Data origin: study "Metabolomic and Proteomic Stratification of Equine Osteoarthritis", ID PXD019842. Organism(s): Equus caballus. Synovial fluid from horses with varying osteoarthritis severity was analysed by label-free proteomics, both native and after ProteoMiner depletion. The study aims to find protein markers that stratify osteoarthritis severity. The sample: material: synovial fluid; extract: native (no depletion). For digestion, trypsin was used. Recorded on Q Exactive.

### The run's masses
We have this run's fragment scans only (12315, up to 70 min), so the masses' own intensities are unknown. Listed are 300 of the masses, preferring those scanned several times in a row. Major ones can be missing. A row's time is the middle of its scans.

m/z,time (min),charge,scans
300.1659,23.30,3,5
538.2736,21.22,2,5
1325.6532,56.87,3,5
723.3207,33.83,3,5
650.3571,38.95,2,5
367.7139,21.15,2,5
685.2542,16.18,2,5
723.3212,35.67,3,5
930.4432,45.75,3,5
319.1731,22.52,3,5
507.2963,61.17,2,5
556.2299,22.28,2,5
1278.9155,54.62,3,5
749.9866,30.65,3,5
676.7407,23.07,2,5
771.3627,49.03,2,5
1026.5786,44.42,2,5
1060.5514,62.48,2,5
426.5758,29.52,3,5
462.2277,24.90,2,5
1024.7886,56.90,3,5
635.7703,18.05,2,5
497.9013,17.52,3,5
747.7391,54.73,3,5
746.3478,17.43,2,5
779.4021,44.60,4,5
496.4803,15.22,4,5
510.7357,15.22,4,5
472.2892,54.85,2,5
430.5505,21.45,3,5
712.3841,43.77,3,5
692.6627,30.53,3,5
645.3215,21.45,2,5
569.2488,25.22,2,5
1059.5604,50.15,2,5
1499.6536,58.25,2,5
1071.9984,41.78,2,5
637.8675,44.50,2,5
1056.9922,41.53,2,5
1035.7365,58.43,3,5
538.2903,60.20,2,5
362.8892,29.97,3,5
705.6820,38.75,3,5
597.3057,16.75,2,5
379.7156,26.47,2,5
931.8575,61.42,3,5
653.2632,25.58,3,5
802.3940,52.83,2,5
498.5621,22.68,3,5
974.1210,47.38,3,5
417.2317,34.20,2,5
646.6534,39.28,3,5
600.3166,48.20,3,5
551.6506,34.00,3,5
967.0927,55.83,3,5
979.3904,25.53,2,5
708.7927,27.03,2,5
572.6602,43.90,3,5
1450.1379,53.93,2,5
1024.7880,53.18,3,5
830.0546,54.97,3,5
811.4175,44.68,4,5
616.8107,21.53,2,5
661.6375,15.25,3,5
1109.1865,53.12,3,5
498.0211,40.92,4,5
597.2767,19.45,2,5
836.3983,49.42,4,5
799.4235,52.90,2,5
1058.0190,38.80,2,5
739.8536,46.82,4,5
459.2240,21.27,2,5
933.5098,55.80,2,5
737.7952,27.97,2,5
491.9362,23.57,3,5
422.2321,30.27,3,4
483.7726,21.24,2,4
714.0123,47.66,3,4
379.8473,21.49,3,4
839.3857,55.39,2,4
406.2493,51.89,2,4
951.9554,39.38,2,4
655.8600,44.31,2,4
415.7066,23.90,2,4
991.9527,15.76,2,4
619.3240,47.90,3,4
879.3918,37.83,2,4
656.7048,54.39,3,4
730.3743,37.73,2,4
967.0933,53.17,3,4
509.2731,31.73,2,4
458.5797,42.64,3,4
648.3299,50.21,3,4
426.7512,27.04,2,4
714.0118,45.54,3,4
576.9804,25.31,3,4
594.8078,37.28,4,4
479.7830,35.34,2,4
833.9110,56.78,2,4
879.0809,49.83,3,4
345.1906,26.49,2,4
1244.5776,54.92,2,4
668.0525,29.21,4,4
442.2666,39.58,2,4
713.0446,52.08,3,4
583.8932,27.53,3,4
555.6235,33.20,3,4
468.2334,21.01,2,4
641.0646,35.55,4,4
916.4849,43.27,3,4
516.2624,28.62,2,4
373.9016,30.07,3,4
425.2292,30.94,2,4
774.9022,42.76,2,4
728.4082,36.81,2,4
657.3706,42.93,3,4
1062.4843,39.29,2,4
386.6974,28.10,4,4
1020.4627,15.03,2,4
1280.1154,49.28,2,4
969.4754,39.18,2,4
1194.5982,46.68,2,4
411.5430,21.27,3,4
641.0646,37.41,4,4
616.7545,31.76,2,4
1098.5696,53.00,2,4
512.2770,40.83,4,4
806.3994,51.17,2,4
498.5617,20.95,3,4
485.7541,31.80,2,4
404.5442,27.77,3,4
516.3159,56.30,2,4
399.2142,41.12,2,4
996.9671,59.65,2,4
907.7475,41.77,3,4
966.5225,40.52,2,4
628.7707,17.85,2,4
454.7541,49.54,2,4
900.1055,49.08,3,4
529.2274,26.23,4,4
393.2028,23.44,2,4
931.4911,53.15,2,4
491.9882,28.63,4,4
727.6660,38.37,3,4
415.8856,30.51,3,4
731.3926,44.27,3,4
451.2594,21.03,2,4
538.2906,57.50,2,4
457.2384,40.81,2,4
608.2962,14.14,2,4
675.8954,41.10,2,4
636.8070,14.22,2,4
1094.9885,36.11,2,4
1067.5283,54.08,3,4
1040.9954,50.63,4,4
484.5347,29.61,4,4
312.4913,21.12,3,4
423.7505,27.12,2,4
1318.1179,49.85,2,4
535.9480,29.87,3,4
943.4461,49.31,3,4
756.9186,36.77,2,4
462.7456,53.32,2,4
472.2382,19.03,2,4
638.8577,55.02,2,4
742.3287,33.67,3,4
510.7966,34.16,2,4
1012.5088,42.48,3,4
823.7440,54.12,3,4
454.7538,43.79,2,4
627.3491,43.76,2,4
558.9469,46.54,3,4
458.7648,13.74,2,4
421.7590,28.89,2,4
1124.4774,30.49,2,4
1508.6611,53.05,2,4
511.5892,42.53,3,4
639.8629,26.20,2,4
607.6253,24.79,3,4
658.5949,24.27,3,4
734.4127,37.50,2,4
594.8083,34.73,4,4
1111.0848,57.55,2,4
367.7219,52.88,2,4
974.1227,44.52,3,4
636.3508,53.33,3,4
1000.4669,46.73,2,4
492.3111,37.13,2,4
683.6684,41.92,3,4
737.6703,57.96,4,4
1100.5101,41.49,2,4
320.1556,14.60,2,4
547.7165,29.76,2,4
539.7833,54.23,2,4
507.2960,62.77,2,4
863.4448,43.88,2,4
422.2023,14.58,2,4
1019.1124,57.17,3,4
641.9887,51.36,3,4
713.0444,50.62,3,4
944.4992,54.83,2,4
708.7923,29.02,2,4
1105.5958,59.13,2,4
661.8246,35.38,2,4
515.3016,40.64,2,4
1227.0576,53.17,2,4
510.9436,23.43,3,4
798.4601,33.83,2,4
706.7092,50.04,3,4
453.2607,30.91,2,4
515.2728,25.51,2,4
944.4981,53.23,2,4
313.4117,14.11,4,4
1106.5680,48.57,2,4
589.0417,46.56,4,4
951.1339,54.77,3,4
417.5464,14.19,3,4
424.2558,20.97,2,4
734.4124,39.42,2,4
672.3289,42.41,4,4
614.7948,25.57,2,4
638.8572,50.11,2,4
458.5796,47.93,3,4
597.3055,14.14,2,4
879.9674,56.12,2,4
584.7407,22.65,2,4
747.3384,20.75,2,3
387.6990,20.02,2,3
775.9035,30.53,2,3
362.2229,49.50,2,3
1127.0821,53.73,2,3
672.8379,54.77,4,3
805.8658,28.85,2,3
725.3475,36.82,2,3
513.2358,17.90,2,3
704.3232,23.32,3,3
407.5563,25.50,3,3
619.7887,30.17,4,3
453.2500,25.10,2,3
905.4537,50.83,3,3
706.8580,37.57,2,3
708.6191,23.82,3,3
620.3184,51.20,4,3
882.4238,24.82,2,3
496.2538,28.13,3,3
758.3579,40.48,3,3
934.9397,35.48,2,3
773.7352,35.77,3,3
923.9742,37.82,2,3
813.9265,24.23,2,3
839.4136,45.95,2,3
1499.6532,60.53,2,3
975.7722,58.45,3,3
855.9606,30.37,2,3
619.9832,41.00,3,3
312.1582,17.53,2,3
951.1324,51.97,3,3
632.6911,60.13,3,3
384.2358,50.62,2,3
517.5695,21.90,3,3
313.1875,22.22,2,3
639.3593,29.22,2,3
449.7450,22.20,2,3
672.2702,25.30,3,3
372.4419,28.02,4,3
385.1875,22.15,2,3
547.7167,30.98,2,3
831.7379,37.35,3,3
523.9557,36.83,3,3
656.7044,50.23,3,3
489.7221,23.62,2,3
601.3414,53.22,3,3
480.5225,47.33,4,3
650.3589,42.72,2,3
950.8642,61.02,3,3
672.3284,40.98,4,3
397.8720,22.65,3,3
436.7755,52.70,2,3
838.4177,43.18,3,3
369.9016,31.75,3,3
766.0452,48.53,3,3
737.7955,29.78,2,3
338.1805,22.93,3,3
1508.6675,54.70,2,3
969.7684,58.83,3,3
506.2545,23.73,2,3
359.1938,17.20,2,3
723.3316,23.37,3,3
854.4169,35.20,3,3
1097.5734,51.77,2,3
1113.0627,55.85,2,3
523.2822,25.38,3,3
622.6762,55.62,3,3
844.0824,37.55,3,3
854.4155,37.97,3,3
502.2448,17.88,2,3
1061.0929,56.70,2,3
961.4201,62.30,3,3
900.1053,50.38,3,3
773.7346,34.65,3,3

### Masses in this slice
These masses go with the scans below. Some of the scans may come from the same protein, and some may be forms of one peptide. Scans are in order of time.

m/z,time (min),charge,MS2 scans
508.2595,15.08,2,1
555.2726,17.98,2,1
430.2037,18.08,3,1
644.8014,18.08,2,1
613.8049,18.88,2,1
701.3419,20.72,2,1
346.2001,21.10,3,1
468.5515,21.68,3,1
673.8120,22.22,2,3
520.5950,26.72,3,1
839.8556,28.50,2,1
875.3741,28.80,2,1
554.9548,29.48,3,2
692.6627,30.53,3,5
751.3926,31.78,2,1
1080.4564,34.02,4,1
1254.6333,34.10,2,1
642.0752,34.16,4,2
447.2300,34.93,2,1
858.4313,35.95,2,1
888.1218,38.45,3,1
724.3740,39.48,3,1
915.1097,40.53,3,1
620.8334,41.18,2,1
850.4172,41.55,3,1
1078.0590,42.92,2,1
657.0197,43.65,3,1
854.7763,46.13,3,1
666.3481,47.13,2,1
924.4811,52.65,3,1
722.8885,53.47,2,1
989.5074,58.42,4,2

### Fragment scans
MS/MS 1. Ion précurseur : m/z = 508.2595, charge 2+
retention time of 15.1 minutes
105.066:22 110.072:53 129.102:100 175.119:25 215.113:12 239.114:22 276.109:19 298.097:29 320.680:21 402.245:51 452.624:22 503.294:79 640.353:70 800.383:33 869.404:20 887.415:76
Hits:
  KSC(cam)HTGLGR (0.99)
Annotation: Imm-H = 110.072 | y1 = 175.119 | y2-NH3 = 215.113 | int. HT = 239.114 | int. C(cam)H = 298.097 | y6^2+ = 320.680 | y4 = 402.245 | y5 = 503.294 | y6 = 640.353 | y7 = 800.383 | y8-H2O = 869.404 | y8 = 887.415

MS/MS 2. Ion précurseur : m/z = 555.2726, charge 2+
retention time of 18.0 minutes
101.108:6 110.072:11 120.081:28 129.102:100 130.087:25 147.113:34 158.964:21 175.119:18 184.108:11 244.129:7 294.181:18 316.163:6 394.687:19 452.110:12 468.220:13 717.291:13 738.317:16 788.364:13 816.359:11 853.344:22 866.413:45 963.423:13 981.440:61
Hits:
  KDGEQHVFK plus a sodium ion in place of a proton (+21.982 Da), site not determined (0.90)
Annotation: a1 = 101.108 | Imm-H = 110.072 | Imm-F = 120.081 | y1-H2O = 129.102 | y1-NH3 = 130.087 | y1 = 147.113 | b2 = 244.129 | y2 = 294.181 | b6 = 717.291 | a7 = 788.364 | b7 = 816.359 | y7 = 866.413 | b8 = 963.423 | y8 = 981.440

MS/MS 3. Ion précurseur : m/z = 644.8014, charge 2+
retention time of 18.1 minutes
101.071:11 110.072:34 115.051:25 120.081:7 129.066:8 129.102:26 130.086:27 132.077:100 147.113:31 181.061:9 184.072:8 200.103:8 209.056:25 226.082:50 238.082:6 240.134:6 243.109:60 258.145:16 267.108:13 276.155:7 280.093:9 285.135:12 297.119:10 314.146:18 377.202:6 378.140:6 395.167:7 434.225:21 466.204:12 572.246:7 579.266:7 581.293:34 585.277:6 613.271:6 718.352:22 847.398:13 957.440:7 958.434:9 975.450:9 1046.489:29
Hits:
  NQAQEHFGTEK (0.99)
Annotation: Imm-Q = 101.071 | Imm-H = 110.072 | Imm-F = 120.081 | y1-H2O = 129.102 | y1-NH3 = 130.086 | y1 = 147.113 | int. QA = 200.103 | b2-NH3 = 226.082 | b2 = 243.109 | y2-H2O = 258.145 | int. EH = 267.108 | y2 = 276.155 | int. HF = 285.135 | b3-NH3 = 297.119 | b3 = 314.146 | y3 = 377.202 | int. QEH = 395.167 | y4 = 434.225 | int. AQEH = 466.204 | y10-NH3^2+ = 579.266 | y5 = 581.293 | y6 = 718.352 | y7 = 847.398 | y8-H2O = 957.440 | y8-NH3 = 958.434 | y8 = 975.450 | y9 = 1046.489

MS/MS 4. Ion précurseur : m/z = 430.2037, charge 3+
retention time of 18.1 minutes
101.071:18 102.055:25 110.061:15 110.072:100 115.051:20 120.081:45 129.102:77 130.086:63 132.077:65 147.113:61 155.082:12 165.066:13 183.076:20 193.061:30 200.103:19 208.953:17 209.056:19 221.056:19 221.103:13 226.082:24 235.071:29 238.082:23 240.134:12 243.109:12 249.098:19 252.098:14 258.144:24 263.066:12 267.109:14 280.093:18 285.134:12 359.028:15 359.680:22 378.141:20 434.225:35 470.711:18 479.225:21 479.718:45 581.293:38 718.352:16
Same neutral mass as scan 3, in a different charge state and at about the same time. The peaks in common include that scan's b2, y1, y4, y5 and y6.
Hits:
  NQAQEHFGTEK (0.99)
Annotation: Imm-Q = 101.071 | Imm-E = 102.055 | Imm-H = 110.072 | Imm-F = 120.081 | y1-H2O = 129.102 | y1-NH3 = 130.086 | y1 = 147.113 | int. QA = 200.103 | b2-NH3 = 226.082 | b2 = 243.109 | int. EH-H2O = 249.098 | y2-H2O = 258.144 | int. EH = 267.109 | int. HF = 285.134 | y6^2+ = 359.680 | y4 = 434.225 | y8-H2O^2+ = 479.225 | y8-NH3^2+ = 479.718 | y5 = 581.293 | y6 = 718.352

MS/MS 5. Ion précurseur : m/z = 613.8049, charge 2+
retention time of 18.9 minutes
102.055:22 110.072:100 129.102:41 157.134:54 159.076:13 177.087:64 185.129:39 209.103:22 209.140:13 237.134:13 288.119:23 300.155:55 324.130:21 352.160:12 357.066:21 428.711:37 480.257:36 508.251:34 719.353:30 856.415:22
Hits:
  IADAHVDKAESA (0.90)
Annotation: Imm-E = 102.055 | Imm-H = 110.072 | a2 = 157.134 | y2-H2O = 159.076 | y2 = 177.087 | b2 = 185.129 | int. AH = 209.103 | int. HV-CO = 209.140 | int. HV = 237.134 | y3-H2O = 288.119 | b3 = 300.155 | int. DAH = 324.130 | int. HVD = 352.160 | y8^2+ = 428.711 | a5 = 480.257 | b5 = 508.251 | y7 = 719.353 | y8 = 856.415

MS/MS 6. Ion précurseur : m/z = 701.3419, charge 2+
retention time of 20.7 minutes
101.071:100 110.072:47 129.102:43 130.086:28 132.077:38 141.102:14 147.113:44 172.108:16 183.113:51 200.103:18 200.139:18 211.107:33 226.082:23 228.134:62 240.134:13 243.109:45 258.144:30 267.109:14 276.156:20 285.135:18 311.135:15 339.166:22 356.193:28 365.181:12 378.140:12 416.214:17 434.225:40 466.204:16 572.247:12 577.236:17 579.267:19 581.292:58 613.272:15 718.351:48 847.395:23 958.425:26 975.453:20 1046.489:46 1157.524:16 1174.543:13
Against scan 4, the neutral mass is about 113.08 Da heavier. Recurring here: scan 4's y1, y4, y5 and y6. Moved by the same mass: that scan's b2 to 356.193 (b3 here).
Hits:
  LNQAQEHFGTEK (0.99)
Annotation: Imm-Q = 101.071 | Imm-H = 110.072 | y1-H2O = 129.102 | y1-NH3 = 130.086 | y1 = 147.113 | int. QA-CO = 172.108 | int. QA = 200.103 | a2 = 200.139 | b2-NH3 = 211.107 | b2 = 228.134 | int. NQ = 243.109 | y2-H2O = 258.144 | int. EH = 267.109 | y2 = 276.156 | int. HF = 285.135 | b3-NH3 = 339.166 | b3 = 356.193 | y4-H2O = 416.214 | y4 = 434.225 | int. AQEH = 466.204 | y10-NH3^2+ = 579.267 | y5 = 581.292 | y6 = 718.351 | y7 = 847.395 | y8-NH3 = 958.425 | y8 = 975.453 | y9 = 1046.489 | y10-NH3 = 1157.524 | y10 = 1174.543

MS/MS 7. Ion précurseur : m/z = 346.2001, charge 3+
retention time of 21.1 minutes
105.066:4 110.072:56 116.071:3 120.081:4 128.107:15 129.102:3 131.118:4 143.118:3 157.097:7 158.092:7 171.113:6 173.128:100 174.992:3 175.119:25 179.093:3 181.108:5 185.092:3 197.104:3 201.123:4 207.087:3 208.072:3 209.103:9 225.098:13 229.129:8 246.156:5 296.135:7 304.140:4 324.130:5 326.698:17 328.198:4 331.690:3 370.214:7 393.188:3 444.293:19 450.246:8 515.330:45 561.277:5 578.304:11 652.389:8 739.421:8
Hits:
  SIPSHAVVAR (0.90)
Annotation: Imm-H = 110.072 | int. AV-CO = 143.118 | int. PS-CO = 157.097 | y1-NH3 = 158.092 | int. AV = 171.113 | a2 = 173.128 | y1 = 175.119 | int. HA-CO = 181.108 | int. PS = 185.092 | int. SH-CO = 197.104 | b2 = 201.123 | int. SH-H2O = 207.087 | int. HA = 209.103 | int. SH = 225.098 | y2-NH3 = 229.129 | y2 = 246.156 | int. SHA = 296.135 | y6^2+ = 326.698 | y3-NH3 = 328.198 | y7^2+ = 370.214 | int. PSHA = 393.188 | y4 = 444.293 | y5 = 515.330 | y6 = 652.389 | y7 = 739.421

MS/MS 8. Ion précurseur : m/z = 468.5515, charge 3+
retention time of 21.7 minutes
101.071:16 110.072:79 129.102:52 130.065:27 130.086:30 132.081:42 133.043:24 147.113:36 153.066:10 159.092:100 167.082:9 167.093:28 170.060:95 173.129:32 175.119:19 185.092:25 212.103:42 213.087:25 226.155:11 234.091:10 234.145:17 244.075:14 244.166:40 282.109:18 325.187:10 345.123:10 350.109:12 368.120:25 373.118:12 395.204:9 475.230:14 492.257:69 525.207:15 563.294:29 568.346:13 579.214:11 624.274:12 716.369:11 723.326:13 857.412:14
Hits:
  WC(cam)TVSNH(cam)EVSK (0.30)
  WC(cam)TVSNHE(cam)VSK (0.10)
The site of the modification is ambiguous.
Annotation under the best match: Imm-H = 110.072 | y1-H2O = 129.102 | y1-NH3 = 130.086 | Imm-C(cam) = 133.043 | y1 = 147.113 | Imm-W = 159.092 | y2 = 234.145 | int. SNH(cam)E = 525.207 | y7 = 857.412

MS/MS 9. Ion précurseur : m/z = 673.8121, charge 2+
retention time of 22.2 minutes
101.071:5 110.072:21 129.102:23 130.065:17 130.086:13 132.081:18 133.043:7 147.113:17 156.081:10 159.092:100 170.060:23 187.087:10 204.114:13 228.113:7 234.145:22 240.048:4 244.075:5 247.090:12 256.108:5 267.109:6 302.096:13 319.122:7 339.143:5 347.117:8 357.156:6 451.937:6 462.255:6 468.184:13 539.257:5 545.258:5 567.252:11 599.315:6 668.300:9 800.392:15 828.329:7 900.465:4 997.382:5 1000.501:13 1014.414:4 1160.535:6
Hits:
  WC(cam)TVSNHEVSK (0.99)
Annotation: Imm-H = 110.072 | y1-H2O = 129.102 | y1-NH3 = 130.086 | Imm-C(cam) = 133.043 | y1 = 147.113 | Imm-W = 159.092 | y2 = 234.145 | int. HE = 267.109 | a2 = 319.122 | int. SNH = 339.143 | b2 = 347.117 | y4 = 462.255 | int. SNHE = 468.184 | y5 = 599.315 | y7 = 800.392 | b8-NH3 = 997.382 | y9 = 1000.501 | b8 = 1014.414 | y10 = 1160.535

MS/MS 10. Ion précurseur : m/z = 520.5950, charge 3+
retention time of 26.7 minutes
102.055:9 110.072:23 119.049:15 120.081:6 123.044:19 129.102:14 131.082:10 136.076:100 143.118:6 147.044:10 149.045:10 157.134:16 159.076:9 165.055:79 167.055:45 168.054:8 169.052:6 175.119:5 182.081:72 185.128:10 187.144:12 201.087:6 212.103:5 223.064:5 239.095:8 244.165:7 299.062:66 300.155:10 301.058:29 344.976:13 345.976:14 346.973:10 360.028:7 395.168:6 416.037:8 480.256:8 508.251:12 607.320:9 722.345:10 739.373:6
Compared with scan 5, the neutral mass is about 333.17 Da heavier. Shared peaks include scan 5's b2, b3 and b5.
Hits:
  IADAHVDKAESAAVY (0.85)
Annotation: Imm-E = 102.055 | Imm-H = 110.072 | Imm-Y = 136.076 | a2 = 157.134 | y1 = 182.081 | b2 = 185.128 | b3 = 300.155 | int. ADAH = 395.168 | a5 = 480.256 | b5 = 508.251 | b6 = 607.320 | b7 = 722.345

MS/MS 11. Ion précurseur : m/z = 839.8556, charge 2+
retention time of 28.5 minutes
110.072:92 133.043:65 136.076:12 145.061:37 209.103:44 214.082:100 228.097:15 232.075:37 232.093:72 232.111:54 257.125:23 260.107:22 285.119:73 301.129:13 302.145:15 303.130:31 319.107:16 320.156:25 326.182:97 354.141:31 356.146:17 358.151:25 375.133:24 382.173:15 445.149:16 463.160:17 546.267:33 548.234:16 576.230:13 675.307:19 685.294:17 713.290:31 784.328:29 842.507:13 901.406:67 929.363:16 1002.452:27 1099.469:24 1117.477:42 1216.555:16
Hits:
  SGSAC(cam)VDTPEEGYHAV (0.99)
Annotation: Imm-H = 110.072 | Imm-C(cam) = 133.043 | Imm-Y = 136.076 | b2 = 145.061 | int. HA = 209.103 | b3-H2O = 214.082 | int. AC(cam) = 232.075 | b3 = 232.093 | int. C(cam)V-CO = 232.111 | int. C(cam)V = 260.107 | b4-H2O = 285.119 | int. YH = 301.129 | b4 = 303.130 | int. SAC(cam) = 319.107 | y3 = 326.182 | int. PEE = 356.146 | int. GYH = 358.151 | int. C(cam)VD = 375.133 | b5-H2O = 445.149 | b5 = 463.160 | y5 = 546.267 | int. PEEGY = 576.230 | y6 = 675.307 | int. PEEGYH = 713.290 | y8 = 901.406 | y9 = 1002.452 | y10-H2O = 1099.469 | y10 = 1117.477 | y11 = 1216.555

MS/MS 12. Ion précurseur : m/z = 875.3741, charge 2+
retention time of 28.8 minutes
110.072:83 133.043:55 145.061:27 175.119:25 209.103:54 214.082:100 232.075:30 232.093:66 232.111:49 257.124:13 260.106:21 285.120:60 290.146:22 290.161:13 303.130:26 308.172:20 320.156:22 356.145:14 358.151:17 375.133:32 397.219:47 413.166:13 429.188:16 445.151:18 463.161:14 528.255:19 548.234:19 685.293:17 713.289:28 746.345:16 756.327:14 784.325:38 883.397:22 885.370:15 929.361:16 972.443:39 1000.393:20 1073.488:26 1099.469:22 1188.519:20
Against scan 11, this peptide measures about 71.04 Da heavier. The peaks in common include that scan's b2, b3, b4 and b5. Shifted by that mass: that scan's y3 to 397.219 (y4 here), y6 to 746.345 (y7 here), y8 to 972.443 (y9 here), y9 to 1073.488 (y10 here), y10 to 1188.519 (y11 here).
Hits:
  SGSAC(cam)VDTPEEGYHAVA (0.99)
Annotation: Imm-H = 110.072 | Imm-C(cam) = 133.043 | b2 = 145.061 | int. HA = 209.103 | b3-H2O = 214.082 | int. AC(cam) = 232.075 | b3 = 232.093 | int. C(cam)V-CO = 232.111 | int. C(cam)V = 260.106 | b4-H2O = 285.120 | b4 = 303.130 | int. HAV = 308.172 | int. PEE = 356.145 | int. GYH = 358.151 | int. C(cam)VD = 375.133 | y4 = 397.219 | int. PEEG = 413.166 | int. GYHA = 429.188 | b5-H2O = 445.151 | b5 = 463.161 | int. PEEGYH = 713.289 | y7 = 746.345 | y9 = 972.443 | y10 = 1073.488 | y11 = 1188.519

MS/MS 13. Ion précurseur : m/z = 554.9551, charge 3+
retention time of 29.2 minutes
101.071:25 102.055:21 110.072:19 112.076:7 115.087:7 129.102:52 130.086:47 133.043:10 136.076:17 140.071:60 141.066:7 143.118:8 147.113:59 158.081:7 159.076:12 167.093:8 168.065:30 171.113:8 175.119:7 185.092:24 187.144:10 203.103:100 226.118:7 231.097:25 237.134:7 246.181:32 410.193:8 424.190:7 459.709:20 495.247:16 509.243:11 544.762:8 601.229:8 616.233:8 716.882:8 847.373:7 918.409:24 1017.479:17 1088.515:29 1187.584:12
Hits:
  TEPQTH(cam)YYAVAVVK (0.30)
Annotation: Imm-Q = 101.071 | Imm-E = 102.055 | Imm-H = 110.072 | y1-H2O = 129.102 | y1-NH3 = 130.086 | Imm-Y = 136.076 | y1 = 147.113 | a2 = 203.103 | b2 = 231.097 | y2 = 246.181 | y12^2+ = 716.882 | int. PQTH(cam)YY = 847.373

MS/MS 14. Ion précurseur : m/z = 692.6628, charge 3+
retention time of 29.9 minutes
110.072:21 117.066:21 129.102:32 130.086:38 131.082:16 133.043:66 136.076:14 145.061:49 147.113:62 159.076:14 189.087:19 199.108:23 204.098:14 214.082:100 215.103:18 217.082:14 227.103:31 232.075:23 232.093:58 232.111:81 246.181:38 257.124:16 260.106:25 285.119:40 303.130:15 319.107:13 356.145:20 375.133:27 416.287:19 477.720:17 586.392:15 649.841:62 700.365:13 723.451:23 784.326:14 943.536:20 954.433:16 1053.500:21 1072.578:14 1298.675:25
Compared with scan 12, the neutral mass is about 326.23 Da heavier. Shared peaks include that scan's b2, b3 and b4. Shifted by that mass: scan 12's y4 to 723.451 (y7 here), y7 to 1072.578 (y10 here), y9 to 1298.675 (y12 here).
Hits:
  SGSAC(cam)VDTPEEGYHAVAVVK (0.99)
Annotation: Imm-H = 110.072 | a2 = 117.066 | y1-H2O = 129.102 | y1-NH3 = 130.086 | int. SA-CO = 131.082 | Imm-C(cam) = 133.043 | Imm-Y = 136.076 | b2 = 145.061 | y1 = 147.113 | int. SA = 159.076 | int. DT-CO = 189.087 | int. TP = 199.108 | a3 = 204.098 | b3-H2O = 214.082 | int. VD = 215.103 | int. DT = 217.082 | int. PE = 227.103 | int. AC(cam) = 232.075 | b3 = 232.093 | int. C(cam)V-CO = 232.111 | y2 = 246.181 | int. C(cam)V = 260.106 | b4-H2O = 285.119 | b4 = 303.130 | int. SAC(cam) = 319.107 | int. PEE = 356.145 | int. C(cam)VD = 375.133 | y4 = 416.287 | y6 = 586.392 | y12^2+ = 649.841 | y13^2+ = 700.365 | y7 = 723.451 | y9 = 943.536 | y10 = 1072.578 | y12 = 1298.675

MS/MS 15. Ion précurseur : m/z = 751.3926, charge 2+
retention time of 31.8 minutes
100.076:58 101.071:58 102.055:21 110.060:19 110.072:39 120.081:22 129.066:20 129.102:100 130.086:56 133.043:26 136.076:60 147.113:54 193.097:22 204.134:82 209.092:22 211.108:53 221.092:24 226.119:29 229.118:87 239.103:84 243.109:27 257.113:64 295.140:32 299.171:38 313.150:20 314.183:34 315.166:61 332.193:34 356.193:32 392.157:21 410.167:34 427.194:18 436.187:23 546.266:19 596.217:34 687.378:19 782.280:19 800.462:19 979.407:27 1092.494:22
Hits:
  KN(-nh3)SNFQLNQLQGK (0.70)
Annotation: Imm-Q = 101.071 | Imm-F = 120.081 | y1-H2O = 129.102 | y1-NH3 = 130.086 | y1 = 147.113 | y2 = 204.134 | b2-NH3 = 209.092 | b2 = 226.119 | b3-H2O = 295.140 | int. LQG = 299.171 | b3 = 313.150 | y3-H2O = 314.183 | y3-NH3 = 315.166 | y3 = 332.193 | int. QLN = 356.193 | b4-NH3 = 410.167 | b4 = 427.194 | y6 = 687.378 | y7 = 800.462

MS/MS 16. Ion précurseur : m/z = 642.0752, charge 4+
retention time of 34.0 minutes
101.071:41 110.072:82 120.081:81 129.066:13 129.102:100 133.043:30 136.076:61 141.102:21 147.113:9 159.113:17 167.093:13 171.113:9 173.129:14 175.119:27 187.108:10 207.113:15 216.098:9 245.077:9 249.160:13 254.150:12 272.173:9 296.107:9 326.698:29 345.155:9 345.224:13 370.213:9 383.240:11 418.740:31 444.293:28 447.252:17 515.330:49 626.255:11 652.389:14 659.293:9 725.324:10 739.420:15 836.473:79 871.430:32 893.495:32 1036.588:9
Hits:
  KSVDEYK(cam)DC(cam)YLASIPSHAVVAR (0.15)
  KSVDE(cam)YKDC(cam)YLASIPSHAVVAR (0.10)
  KSVDEYKD(cam)C(cam)YLASIPSHAVVAR (0.05)
  KSVD(cam)EYKDC(cam)YLASIPSHAVVAR (0.05)
The site of the modification is ambiguous.
Annotation under the best match: Imm-H = 110.072 | Imm-C(cam) = 133.043 | Imm-Y = 136.076 | int. SV-CO = 159.113 | int. AV = 171.113 | y1 = 175.119 | int. SV = 187.108 | int. DE = 245.077 | y6^2+ = 326.698 | y3 = 345.224 | y7^2+ = 370.213 | y8^2+ = 418.740 | y4 = 444.293 | y5 = 515.330 | y6 = 652.389 | y7 = 739.420 | y8 = 836.473 | y10 = 1036.588

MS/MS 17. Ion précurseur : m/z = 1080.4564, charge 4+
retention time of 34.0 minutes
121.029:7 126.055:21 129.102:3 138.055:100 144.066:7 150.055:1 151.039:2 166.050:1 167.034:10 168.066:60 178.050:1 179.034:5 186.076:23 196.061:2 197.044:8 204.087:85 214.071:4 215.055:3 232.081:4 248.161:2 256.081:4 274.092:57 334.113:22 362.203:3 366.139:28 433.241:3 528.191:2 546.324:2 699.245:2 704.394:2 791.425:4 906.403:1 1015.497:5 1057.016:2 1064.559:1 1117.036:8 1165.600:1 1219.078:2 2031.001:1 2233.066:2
Hits:
  VKDFNC(cam)TTSSVSSALANTK with an N-glycan of about 2288 Da, composition not settled, taking the precursor as the M+1 isotope peak (0.90)
Annotation: y1-H2O = 129.102 | HexNAc fragment = 138.055 | HexNAc fragment = 144.066 | HexNAc-2H2O = 168.066 | HexNAc-H2O = 186.076 | HexNAc = 204.087 | y2 = 248.161 | NeuAc-H2O = 274.092 | y3 = 362.203 | HexHexNAc = 366.139 | y4 = 433.241 | Hex2HexNAc = 528.191 | y5 = 546.324 | y7 = 704.394 | y8 = 791.425 | Y0^2+ = 1015.497 | y11 = 1064.559 | Y1^2+ = 1117.036 | y12 = 1165.600 | Y1 = 2233.066

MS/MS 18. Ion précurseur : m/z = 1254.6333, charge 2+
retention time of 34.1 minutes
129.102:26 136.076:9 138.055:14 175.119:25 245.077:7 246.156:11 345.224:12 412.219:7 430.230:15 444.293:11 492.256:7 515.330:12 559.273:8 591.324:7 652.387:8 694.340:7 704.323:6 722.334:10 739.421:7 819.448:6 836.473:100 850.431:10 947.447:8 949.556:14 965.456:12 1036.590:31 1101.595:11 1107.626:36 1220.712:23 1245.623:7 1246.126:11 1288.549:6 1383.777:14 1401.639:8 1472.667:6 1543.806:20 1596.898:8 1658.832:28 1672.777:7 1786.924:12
Relative to scan 7, this peptide measures about 1471.67 Da heavier. Shared peaks include scan 7's y1, y2, y4, y5, y6 and y7. Moved by the same mass: scan 7's b2 to 1672.777 (b14 here).
Hits:
  KSVDEYKDC(cam)YLASIPSHAVVAR (0.99)
Annotation: Imm-Y = 136.076 | y1 = 175.119 | int. DE = 245.077 | y2 = 246.156 | y3 = 345.224 | b4-H2O = 412.219 | b4 = 430.230 | y4 = 444.293 | int. PSHAV = 492.256 | y5 = 515.330 | b5 = 559.273 | int. PSHAVV = 591.324 | y6 = 652.387 | a6 = 694.340 | b6-H2O = 704.323 | b6 = 722.334 | y7 = 739.421 | y8-NH3 = 819.448 | y8 = 836.473 | b7 = 850.431 | b8-H2O = 947.447 | y9 = 949.556 | b8 = 965.456 | y10 = 1036.590 | y11 = 1107.626 | y12 = 1220.712 | precursor-H2O^2+ = 1245.623 | precursor-NH3^2+ = 1246.126 | b10 = 1288.549 | y13 = 1383.777 | b11 = 1401.639 | b12 = 1472.667 | y14 = 1543.806 | y15 = 1658.832 | b14 = 1672.777 | y16 = 1786.924

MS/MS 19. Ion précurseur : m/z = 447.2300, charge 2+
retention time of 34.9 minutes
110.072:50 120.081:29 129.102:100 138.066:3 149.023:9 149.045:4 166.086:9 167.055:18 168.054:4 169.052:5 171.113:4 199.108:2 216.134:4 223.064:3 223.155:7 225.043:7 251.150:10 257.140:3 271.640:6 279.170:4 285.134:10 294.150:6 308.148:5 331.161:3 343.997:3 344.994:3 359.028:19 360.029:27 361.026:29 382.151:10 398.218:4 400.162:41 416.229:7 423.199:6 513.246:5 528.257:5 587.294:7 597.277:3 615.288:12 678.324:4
Hits:
  SKDFHLF (0.70)
Annotation: Imm-H = 110.072 | Imm-F = 120.081 | y1 = 166.086 | b2-NH3 = 199.108 | b2 = 216.134 | y2 = 279.170 | b5^2+ = 308.148 | b3 = 331.161 | y3-H2O = 398.218 | int. DFH = 400.162 | y3 = 416.229 | int. DFHL = 513.246 | int. KDFH = 528.257 | a5 = 587.294 | b5-H2O = 597.277 | b5 = 615.288 | y5 = 678.324

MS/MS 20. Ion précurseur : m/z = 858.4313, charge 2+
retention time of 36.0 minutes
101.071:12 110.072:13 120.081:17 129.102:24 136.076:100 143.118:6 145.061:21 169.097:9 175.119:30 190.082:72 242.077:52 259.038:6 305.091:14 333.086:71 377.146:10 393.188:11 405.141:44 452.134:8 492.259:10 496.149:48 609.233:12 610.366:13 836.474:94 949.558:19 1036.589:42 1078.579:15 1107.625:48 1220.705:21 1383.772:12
Relative to scan 18, the neutral mass is about 792.40 Da lighter. Recurring here: scan 18's y1, y8, y9, y10, y11, y12 and y13. Moved by the same mass: scan 18's b10 to 496.149 (b3 here), b11 to 609.233 (b4 here).
Hits:
  D(cam)C(cam)YLASIPSHAVVAR (0.50)
  (cam)-DC(cam)YLASIPSHAVVAR (0.40)
The site of the modification is ambiguous.
Annotation under the best match: Imm-H = 110.072 | Imm-Y = 136.076 | a1 = 145.061 | y1 = 175.119 | a2 = 305.091 | b2 = 333.086 | int. PSHA = 393.188 | int. PSHAV = 492.259 | b3 = 496.149 | b4 = 609.233 | y8 = 836.474 | y9 = 949.558 | y10 = 1036.589 | y11 = 1107.625 | y12 = 1220.705 | y13 = 1383.772

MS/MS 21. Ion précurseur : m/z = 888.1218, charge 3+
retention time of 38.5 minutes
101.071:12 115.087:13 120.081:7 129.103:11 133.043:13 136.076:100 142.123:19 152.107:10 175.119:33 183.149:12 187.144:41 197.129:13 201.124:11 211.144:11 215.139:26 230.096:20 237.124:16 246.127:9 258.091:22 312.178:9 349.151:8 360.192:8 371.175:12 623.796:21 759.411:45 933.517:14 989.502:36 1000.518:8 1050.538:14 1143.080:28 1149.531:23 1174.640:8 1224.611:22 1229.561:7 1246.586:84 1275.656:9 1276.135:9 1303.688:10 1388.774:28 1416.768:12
Hits:
  LTYGQTLRPIC(cam)LPC(cam)TEGTNQALR (0.90)
Annotation: Imm-Q = 101.071 | Imm-C(cam) = 133.043 | Imm-Y = 136.076 | y1 = 175.119 | int. PI-CO = 183.149 | a2 = 187.144 | b2-H2O = 197.129 | int. PI = 211.144 | b2 = 215.139 | int. PC(cam)-CO = 230.096 | int. PC(cam) = 258.091 | int. YGQ = 349.151 | b3-H2O = 360.192 | int. PIC(cam) = 371.175 | y11^2+ = 623.796 | y7 = 759.411 | b8 = 933.517 | y9 = 989.502 | y18^2+ = 1050.538 | y20^2+ = 1143.080 | y10 = 1149.531 | y21^2+ = 1224.611 | y11-NH3 = 1229.561 | y11 = 1246.586 | b11 = 1303.688 | a12 = 1388.774 | b12 = 1416.768

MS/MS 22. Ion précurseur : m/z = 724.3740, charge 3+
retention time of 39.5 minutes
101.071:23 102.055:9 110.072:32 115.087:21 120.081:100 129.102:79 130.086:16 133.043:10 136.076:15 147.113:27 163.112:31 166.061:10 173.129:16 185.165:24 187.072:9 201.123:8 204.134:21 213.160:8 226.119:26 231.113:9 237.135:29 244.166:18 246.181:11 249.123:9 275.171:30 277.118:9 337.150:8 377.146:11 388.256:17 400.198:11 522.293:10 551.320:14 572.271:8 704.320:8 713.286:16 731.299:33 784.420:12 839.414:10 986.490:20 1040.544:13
Hits:
  IVKGEADAM(ox)SLDGGFIYIAGK (0.90)
Annotation: Imm-E = 102.055 | Imm-F = 120.081 | y1-H2O = 129.102 | y1-NH3 = 130.086 | Imm-Y = 136.076 | y1 = 147.113 | a2 = 185.165 | y2 = 204.134 | b2 = 213.160 | y3 = 275.171 | int. DGGF = 377.146 | y4 = 388.256 | y5 = 551.320 | b8 = 784.420 | y10 = 1040.544
Probably co-isolated: VHYEDSPQQVFSTEFEVK [z=3] - b2 = 237.135 | y2 = 246.181 | b3 = 400.198 | y4 = 522.293 | b6 = 731.299 | y7 = 839.414

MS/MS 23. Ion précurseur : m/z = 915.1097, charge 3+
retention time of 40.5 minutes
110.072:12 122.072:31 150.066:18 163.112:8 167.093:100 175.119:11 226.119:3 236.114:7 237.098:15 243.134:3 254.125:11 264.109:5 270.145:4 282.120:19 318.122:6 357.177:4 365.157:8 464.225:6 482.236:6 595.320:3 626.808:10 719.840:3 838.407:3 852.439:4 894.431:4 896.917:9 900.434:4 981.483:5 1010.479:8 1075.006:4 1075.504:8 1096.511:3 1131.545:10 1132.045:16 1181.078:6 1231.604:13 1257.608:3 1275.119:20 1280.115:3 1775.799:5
Hits:
  (cam)-HSTVLENLPQEADRDEYQLLC(cam)R (0.65)
  H(cam)STVLENLPQEADRDEYQLLC(cam)R (0.25)
The site of the modification is ambiguous.
Annotation under the best match: Imm-H = 110.072 | a1 = 167.093 | y1 = 175.119 | int. PQ = 226.119 | int. LE = 243.134 | a2 = 254.125 | b2-H2O = 264.109 | b2 = 282.120 | y2-NH3 = 318.122 | int. LEN = 357.177 | b3-H2O = 365.157 | b4-H2O = 464.225 | b4 = 482.236 | b5 = 595.320 | y9^2+ = 626.808 | y11^2+ = 719.840 | b7 = 838.407 | y6 = 852.439 | y14^2+ = 896.917 | y7 = 981.483 | y16^2+ = 1010.479 | y17^2+ = 1075.006 | y17^2+ iso1 = 1075.504 | y8 = 1096.511 | y18^2+ = 1131.545 | y18^2+ iso1 = 1132.045 | y19^2+ = 1181.078 | y20^2+ = 1231.604 | y21^2+ = 1275.119 | y14-NH3 = 1775.799

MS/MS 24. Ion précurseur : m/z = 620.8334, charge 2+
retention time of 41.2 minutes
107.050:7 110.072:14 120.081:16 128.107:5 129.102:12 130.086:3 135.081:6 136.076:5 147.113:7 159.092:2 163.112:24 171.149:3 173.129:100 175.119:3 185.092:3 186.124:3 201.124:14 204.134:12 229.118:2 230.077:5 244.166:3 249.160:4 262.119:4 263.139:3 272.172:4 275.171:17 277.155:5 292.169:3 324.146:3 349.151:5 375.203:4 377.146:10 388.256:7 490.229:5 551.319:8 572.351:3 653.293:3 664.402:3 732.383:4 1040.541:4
Compared with scan 22, the neutral mass is about 930.45 Da lighter. The peaks in common include that scan's y1, y2, y3, y4, y5 and y10.
Hits:
  SLDGGFIYIAGK (0.99)
Annotation: Imm-F = 120.081 | y1-H2O = 129.102 | y1-NH3 = 130.086 | Imm-Y = 136.076 | y1 = 147.113 | a2 = 173.129 | y2-H2O = 186.124 | b2 = 201.124 | y2 = 204.134 | int. LD = 229.118 | int. DGG = 230.077 | int. IY-CO = 249.160 | int. GGF = 262.119 | y3 = 275.171 | int. IY = 277.155 | int. GGFI = 375.203 | int. DGGF = 377.146 | y4 = 388.256 | y5 = 551.319 | y6 = 664.402 | y10 = 1040.541

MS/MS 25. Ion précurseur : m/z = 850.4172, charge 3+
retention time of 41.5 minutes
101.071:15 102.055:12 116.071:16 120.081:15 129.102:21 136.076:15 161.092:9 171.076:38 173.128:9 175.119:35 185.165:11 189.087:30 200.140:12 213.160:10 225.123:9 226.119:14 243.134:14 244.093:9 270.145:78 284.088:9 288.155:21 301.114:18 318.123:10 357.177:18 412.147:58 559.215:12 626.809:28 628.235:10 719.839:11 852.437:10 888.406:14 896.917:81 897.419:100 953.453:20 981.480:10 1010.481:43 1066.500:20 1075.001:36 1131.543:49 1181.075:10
Hits:
  STVLENLPQEADRDEYQLLC(cam)R (0.99)
Annotation: Imm-Q = 101.071 | Imm-E = 102.055 | Imm-Y = 136.076 | a2 = 161.092 | b2-H2O = 171.076 | y1 = 175.119 | int. VL-CO = 185.165 | b2 = 189.087 | int. VL = 213.160 | int. LE-H2O = 225.123 | int. PQ = 226.119 | int. LE = 243.134 | int. EN = 244.093 | b3-H2O = 270.145 | b3 = 288.155 | y2-NH3 = 318.123 | int. LEN = 357.177 | y9^2+ = 626.809 | y11^2+ = 719.839 | y6 = 852.437 | y14-NH3^2+ = 888.406 | y14^2+ = 896.917 | y14^2+ iso1 = 897.419 | y15^2+ = 953.453 | y7 = 981.480 | y16^2+ = 1010.481 | y17^2+ = 1075.001 | y18^2+ = 1131.543 | y19^2+ = 1181.075

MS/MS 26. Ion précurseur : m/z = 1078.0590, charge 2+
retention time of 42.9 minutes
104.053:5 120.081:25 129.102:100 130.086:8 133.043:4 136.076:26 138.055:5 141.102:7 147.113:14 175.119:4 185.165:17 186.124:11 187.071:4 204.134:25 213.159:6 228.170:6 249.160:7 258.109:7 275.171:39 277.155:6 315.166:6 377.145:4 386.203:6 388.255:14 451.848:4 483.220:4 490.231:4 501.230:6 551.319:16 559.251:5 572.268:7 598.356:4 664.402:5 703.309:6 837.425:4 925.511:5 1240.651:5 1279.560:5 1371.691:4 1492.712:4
Against scan 22, the neutral mass is about 16.00 Da lighter. Shared peaks include that scan's b2, y1, y2, y3, y4 and y5.
Hits:
  IVKGEADAMSLDGGFIYIAGK (0.99)
Annotation: Imm-M = 104.053 | Imm-F = 120.081 | y1-H2O = 129.102 | y1-NH3 = 130.086 | Imm-Y = 136.076 | y1 = 147.113 | a2 = 185.165 | y2-H2O = 186.124 | int. GE = 187.071 | y2 = 204.134 | b2 = 213.159 | int. VK = 228.170 | int. IY-CO = 249.160 | int. GEA = 258.109 | y3 = 275.171 | int. IY = 277.155 | int. KGE = 315.166 | int. DGGF = 377.145 | int. KGEA = 386.203 | y4 = 388.255 | y5 = 551.319 | b6 = 598.356 | y6 = 664.402 | y9 = 925.511 | y12 = 1240.651 | y13 = 1371.691

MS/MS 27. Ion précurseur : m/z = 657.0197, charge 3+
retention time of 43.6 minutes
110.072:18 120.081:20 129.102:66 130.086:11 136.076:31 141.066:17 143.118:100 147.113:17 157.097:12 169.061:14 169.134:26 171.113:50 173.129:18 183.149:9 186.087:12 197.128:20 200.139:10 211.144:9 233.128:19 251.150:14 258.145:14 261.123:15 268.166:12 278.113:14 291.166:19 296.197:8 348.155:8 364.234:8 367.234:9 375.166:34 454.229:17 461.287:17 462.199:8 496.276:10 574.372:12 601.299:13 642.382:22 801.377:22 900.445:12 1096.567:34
Hits:
  GLSPYNLKPVVAEFYGSK (0.99)
Annotation: Imm-F = 120.081 | y1-H2O = 129.102 | y1-NH3 = 130.086 | Imm-Y = 136.076 | a2 = 143.118 | y1 = 147.113 | int. PV-CO = 169.134 | b2 = 171.113 | int. PV = 197.128 | int. PY-CO = 233.128 | b3 = 258.145 | int. PY = 261.123 | int. YN = 278.113 | y3 = 291.166 | int. PVV = 296.197 | int. SPY = 348.155 | int. PVVA = 367.234 | int. PYN = 375.166 | y4 = 454.229 | int. SPYN = 462.199 | int. PVVAE = 496.276 | y5 = 601.299 | y7 = 801.377 | y8 = 900.445 | y10 = 1096.567

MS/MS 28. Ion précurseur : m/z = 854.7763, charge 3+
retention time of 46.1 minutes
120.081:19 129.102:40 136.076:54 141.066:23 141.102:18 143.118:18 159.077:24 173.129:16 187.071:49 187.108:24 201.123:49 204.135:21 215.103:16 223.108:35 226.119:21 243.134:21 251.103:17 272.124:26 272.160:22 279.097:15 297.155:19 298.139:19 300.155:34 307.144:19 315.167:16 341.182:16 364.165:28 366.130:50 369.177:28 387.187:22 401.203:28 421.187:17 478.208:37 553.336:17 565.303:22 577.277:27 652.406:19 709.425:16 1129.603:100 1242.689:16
Hits: unidentified

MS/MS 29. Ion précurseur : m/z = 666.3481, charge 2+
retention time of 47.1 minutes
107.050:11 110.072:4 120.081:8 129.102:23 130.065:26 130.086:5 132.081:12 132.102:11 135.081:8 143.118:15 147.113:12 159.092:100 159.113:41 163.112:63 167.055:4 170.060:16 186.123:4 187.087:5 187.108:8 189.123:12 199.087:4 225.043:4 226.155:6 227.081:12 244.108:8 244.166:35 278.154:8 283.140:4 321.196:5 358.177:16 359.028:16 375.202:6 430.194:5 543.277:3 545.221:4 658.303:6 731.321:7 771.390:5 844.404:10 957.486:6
Hits:
  SVDGKEDLIWGL (0.85)
Annotation: y1 = 132.102 | Imm-W = 159.092 | a2 = 159.113 | b2 = 187.108 | y2 = 189.123 | y3 = 375.202 | int. DGKE = 430.194 | b7 = 731.321 | b8 = 844.404 | b9 = 957.486

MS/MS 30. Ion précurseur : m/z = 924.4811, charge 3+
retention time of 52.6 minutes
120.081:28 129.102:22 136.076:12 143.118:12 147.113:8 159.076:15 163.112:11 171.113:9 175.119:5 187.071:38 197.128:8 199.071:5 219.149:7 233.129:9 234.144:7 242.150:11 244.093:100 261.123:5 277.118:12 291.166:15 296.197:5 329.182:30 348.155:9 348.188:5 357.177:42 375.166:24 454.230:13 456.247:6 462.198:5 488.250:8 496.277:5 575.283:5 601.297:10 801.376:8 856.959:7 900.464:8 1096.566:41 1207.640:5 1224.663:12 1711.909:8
Against scan 27, this peptide measures about 802.38 Da heavier. Recurring here: scan 27's y1, y3, y4, y5, y7 and y10.
Hits:
  DAGLVFEAGLSPYNLKPVVAEFYGSK (0.99)
Annotation: Imm-F = 120.081 | y1-H2O = 129.102 | Imm-Y = 136.076 | int. GL-CO = 143.118 | y1 = 147.113 | a2 = 159.076 | int. GL = 171.113 | b2 = 187.071 | int. PV = 197.128 | int. PY-CO = 233.129 | y2 = 234.144 | int. AGL = 242.150 | b3 = 244.093 | int. PY = 261.123 | int. FE = 277.118 | y3 = 291.166 | int. PVV = 296.197 | a4 = 329.182 | int. FEA = 348.155 | b4 = 357.177 | int. PYN = 375.166 | y4 = 454.230 | b5 = 456.247 | int. SPYN = 462.198 | int. PYNL = 488.250 | int. PVVAE = 496.277 | y5 = 601.297 | y7 = 801.376 | y10 = 1096.566 | y11-NH3 = 1207.640 | y11 = 1224.663 | y15 = 1711.909

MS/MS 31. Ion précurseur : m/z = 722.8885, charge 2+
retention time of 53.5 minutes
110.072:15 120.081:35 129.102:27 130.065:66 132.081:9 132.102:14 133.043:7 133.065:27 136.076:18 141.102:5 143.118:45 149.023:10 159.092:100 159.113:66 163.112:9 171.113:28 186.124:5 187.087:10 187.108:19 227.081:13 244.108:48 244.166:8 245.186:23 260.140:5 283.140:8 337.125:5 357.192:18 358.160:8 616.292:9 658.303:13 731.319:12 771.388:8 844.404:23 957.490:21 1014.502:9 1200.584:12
Relative to scan 29, the neutral mass is about 113.08 Da heavier. Shared peaks include that scan's b2, b7, b8, b9 and y1.
Hits:
  SVDGKEDLIWGLL (0.99)
Annotation: y1 = 132.102 | Imm-W = 159.092 | a2 = 159.113 | b2 = 187.108 | y2 = 245.186 | int. IWG = 357.192 | int. EDL = 358.160 | b6 = 616.292 | b7 = 731.319 | b8 = 844.404 | b9 = 957.490 | b11 = 1200.584

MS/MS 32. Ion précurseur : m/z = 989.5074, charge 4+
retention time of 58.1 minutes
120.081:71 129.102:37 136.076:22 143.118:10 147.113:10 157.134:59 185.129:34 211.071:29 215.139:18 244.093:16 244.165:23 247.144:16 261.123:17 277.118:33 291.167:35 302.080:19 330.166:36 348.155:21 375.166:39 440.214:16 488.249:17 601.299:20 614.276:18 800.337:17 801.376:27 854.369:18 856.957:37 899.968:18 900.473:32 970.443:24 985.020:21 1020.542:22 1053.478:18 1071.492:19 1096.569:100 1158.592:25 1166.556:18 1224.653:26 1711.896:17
Compared with scan 30, this peptide measures about 1183.58 Da heavier. The peaks in common include scan 30's y1, y3, y5, y7, y10, y11 and y15.
Hits:
  AIADNEADAVTLDAGLVFEAGLSPYNLKPVVAEFYGSK (0.90)
Annotation: Imm-F = 120.081 | y1-H2O = 129.102 | Imm-Y = 136.076 | y1 = 147.113 | a2 = 157.134 | b2 = 185.129 | int. TL = 215.139 | int. NE = 244.093 | int. VF = 247.144 | int. PY = 261.123 | int. FE = 277.118 | y3 = 291.167 | int. TLD = 330.166 | int. FEA = 348.155 | int. PYN = 375.166 | int. PYNL = 488.249 | y5 = 601.299 | b6 = 614.276 | b8 = 800.337 | y7 = 801.376 | y16^2+ = 899.968 | y16^2+ iso1 = 900.473 | b10 = 970.443 | y18^2+ = 985.020 | y19^2+ = 1020.542 | b11-H2O = 1053.478 | b11 = 1071.492 | y10 = 1096.569 | y21^2+ = 1158.592 | b12-H2O = 1166.556 | y11 = 1224.653 | y15 = 1711.896

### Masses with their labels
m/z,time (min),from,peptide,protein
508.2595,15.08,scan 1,KSC(cam)HTGLGR,TF (or a close relative)
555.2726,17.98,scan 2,KDGEQHVFK with a sodium ion in place of a proton (+21.982 Da); the site is not settled,CFB
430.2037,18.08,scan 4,NQAQEHFGTEK,TF
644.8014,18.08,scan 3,NQAQEHFGTEK,TF
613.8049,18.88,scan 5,IADAHVDKAESA,hrg
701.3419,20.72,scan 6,LNQAQEHFGTEK,TF
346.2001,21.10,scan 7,SIPSHAVVAR,TF
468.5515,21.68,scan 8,WC(cam)TVSNH(cam)EVSK (only a guess),"TF, if the peptide is right"
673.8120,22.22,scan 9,WC(cam)TVSNHEVSK,TF
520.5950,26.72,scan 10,IADAHVDKAESAAVY,hrg
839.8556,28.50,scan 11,SGSAC(cam)VDTPEEGYHAV,TF
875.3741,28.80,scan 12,SGSAC(cam)VDTPEEGYHAVA,TF
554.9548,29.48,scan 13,TEPQTH(cam)YYAVAVVK (only a guess),"TF, if the peptide is right"
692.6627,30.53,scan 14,SGSAC(cam)VDTPEEGYHAVAVVK,TF
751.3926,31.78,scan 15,KN(-nh3)SNFQLNQLQGK (uncertain),"TF, if the peptide is right"
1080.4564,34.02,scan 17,"VKDFNC(cam)TTSSVSSALANTK, glycosylated (about 2288 Da of glycan, composition uncertain), taking the precursor as the M+1 isotope peak",hrg
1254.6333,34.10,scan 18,KSVDEYKDC(cam)YLASIPSHAVVAR,TF
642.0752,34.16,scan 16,KSVDEYK(cam)DC(cam)YLASIPSHAVVAR (only a guess),"TF, if the peptide is right"
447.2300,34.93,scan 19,SKDFHLF (uncertain),"TF, if the peptide is right"
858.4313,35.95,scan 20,D(cam)C(cam)YLASIPSHAVVAR (site uncertain),TF
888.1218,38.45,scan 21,LTYGQTLRPIC(cam)LPC(cam)TEGTNQALR,CFB
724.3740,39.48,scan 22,IVKGEADAM(ox)SLDGGFIYIAGK,TF
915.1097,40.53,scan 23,(cam)-HSTVLENLPQEADRDEYQLLC(cam)R (site uncertain),TF
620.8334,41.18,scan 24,SLDGGFIYIAGK,TF
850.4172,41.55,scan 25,STVLENLPQEADRDEYQLLC(cam)R,TF
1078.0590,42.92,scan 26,IVKGEADAMSLDGGFIYIAGK,TF
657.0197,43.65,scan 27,GLSPYNLKPVVAEFYGSK,TF
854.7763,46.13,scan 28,no label,-
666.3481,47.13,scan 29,SVDGKEDLIWGL,TF
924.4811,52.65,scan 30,DAGLVFEAGLSPYNLKPVVAEFYGSK,TF
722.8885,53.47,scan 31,SVDGKEDLIWGLL,TF
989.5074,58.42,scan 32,AIADNEADAVTLDAGLVFEAGLSPYNLKPVVAEFYGSK,TF

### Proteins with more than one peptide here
- Scans 1, 3, 4, 6, 7, 9, 11, 12, 14, 18, 20, 22, 23, 24, 25, 26, 27, 29, 30, 31 and 32: 19 peptides of Serotransferrin (TF, P27425). These scans cover residues 25-35, 67-104, 132-140, 228-249, 254-299, 402-422 and 437-456 of its 706 residues. 1 of the peptides could also come from a close relative. Scans 8, 13, 15, 16 and 19 may belong here too.
- Scans 2 and 21: 2 peptides of Complement factor B (CFB, A0A3Q2IDD2). These scans cover residues 446-454 and 586-608 of its 768 residues.
- Scans 5, 10 and 17: 3 peptides of Histidine-rich glycoprotein (hrg, A0A915VF08). These scans cover residues 56-70 and 124-142 of its 509 residues.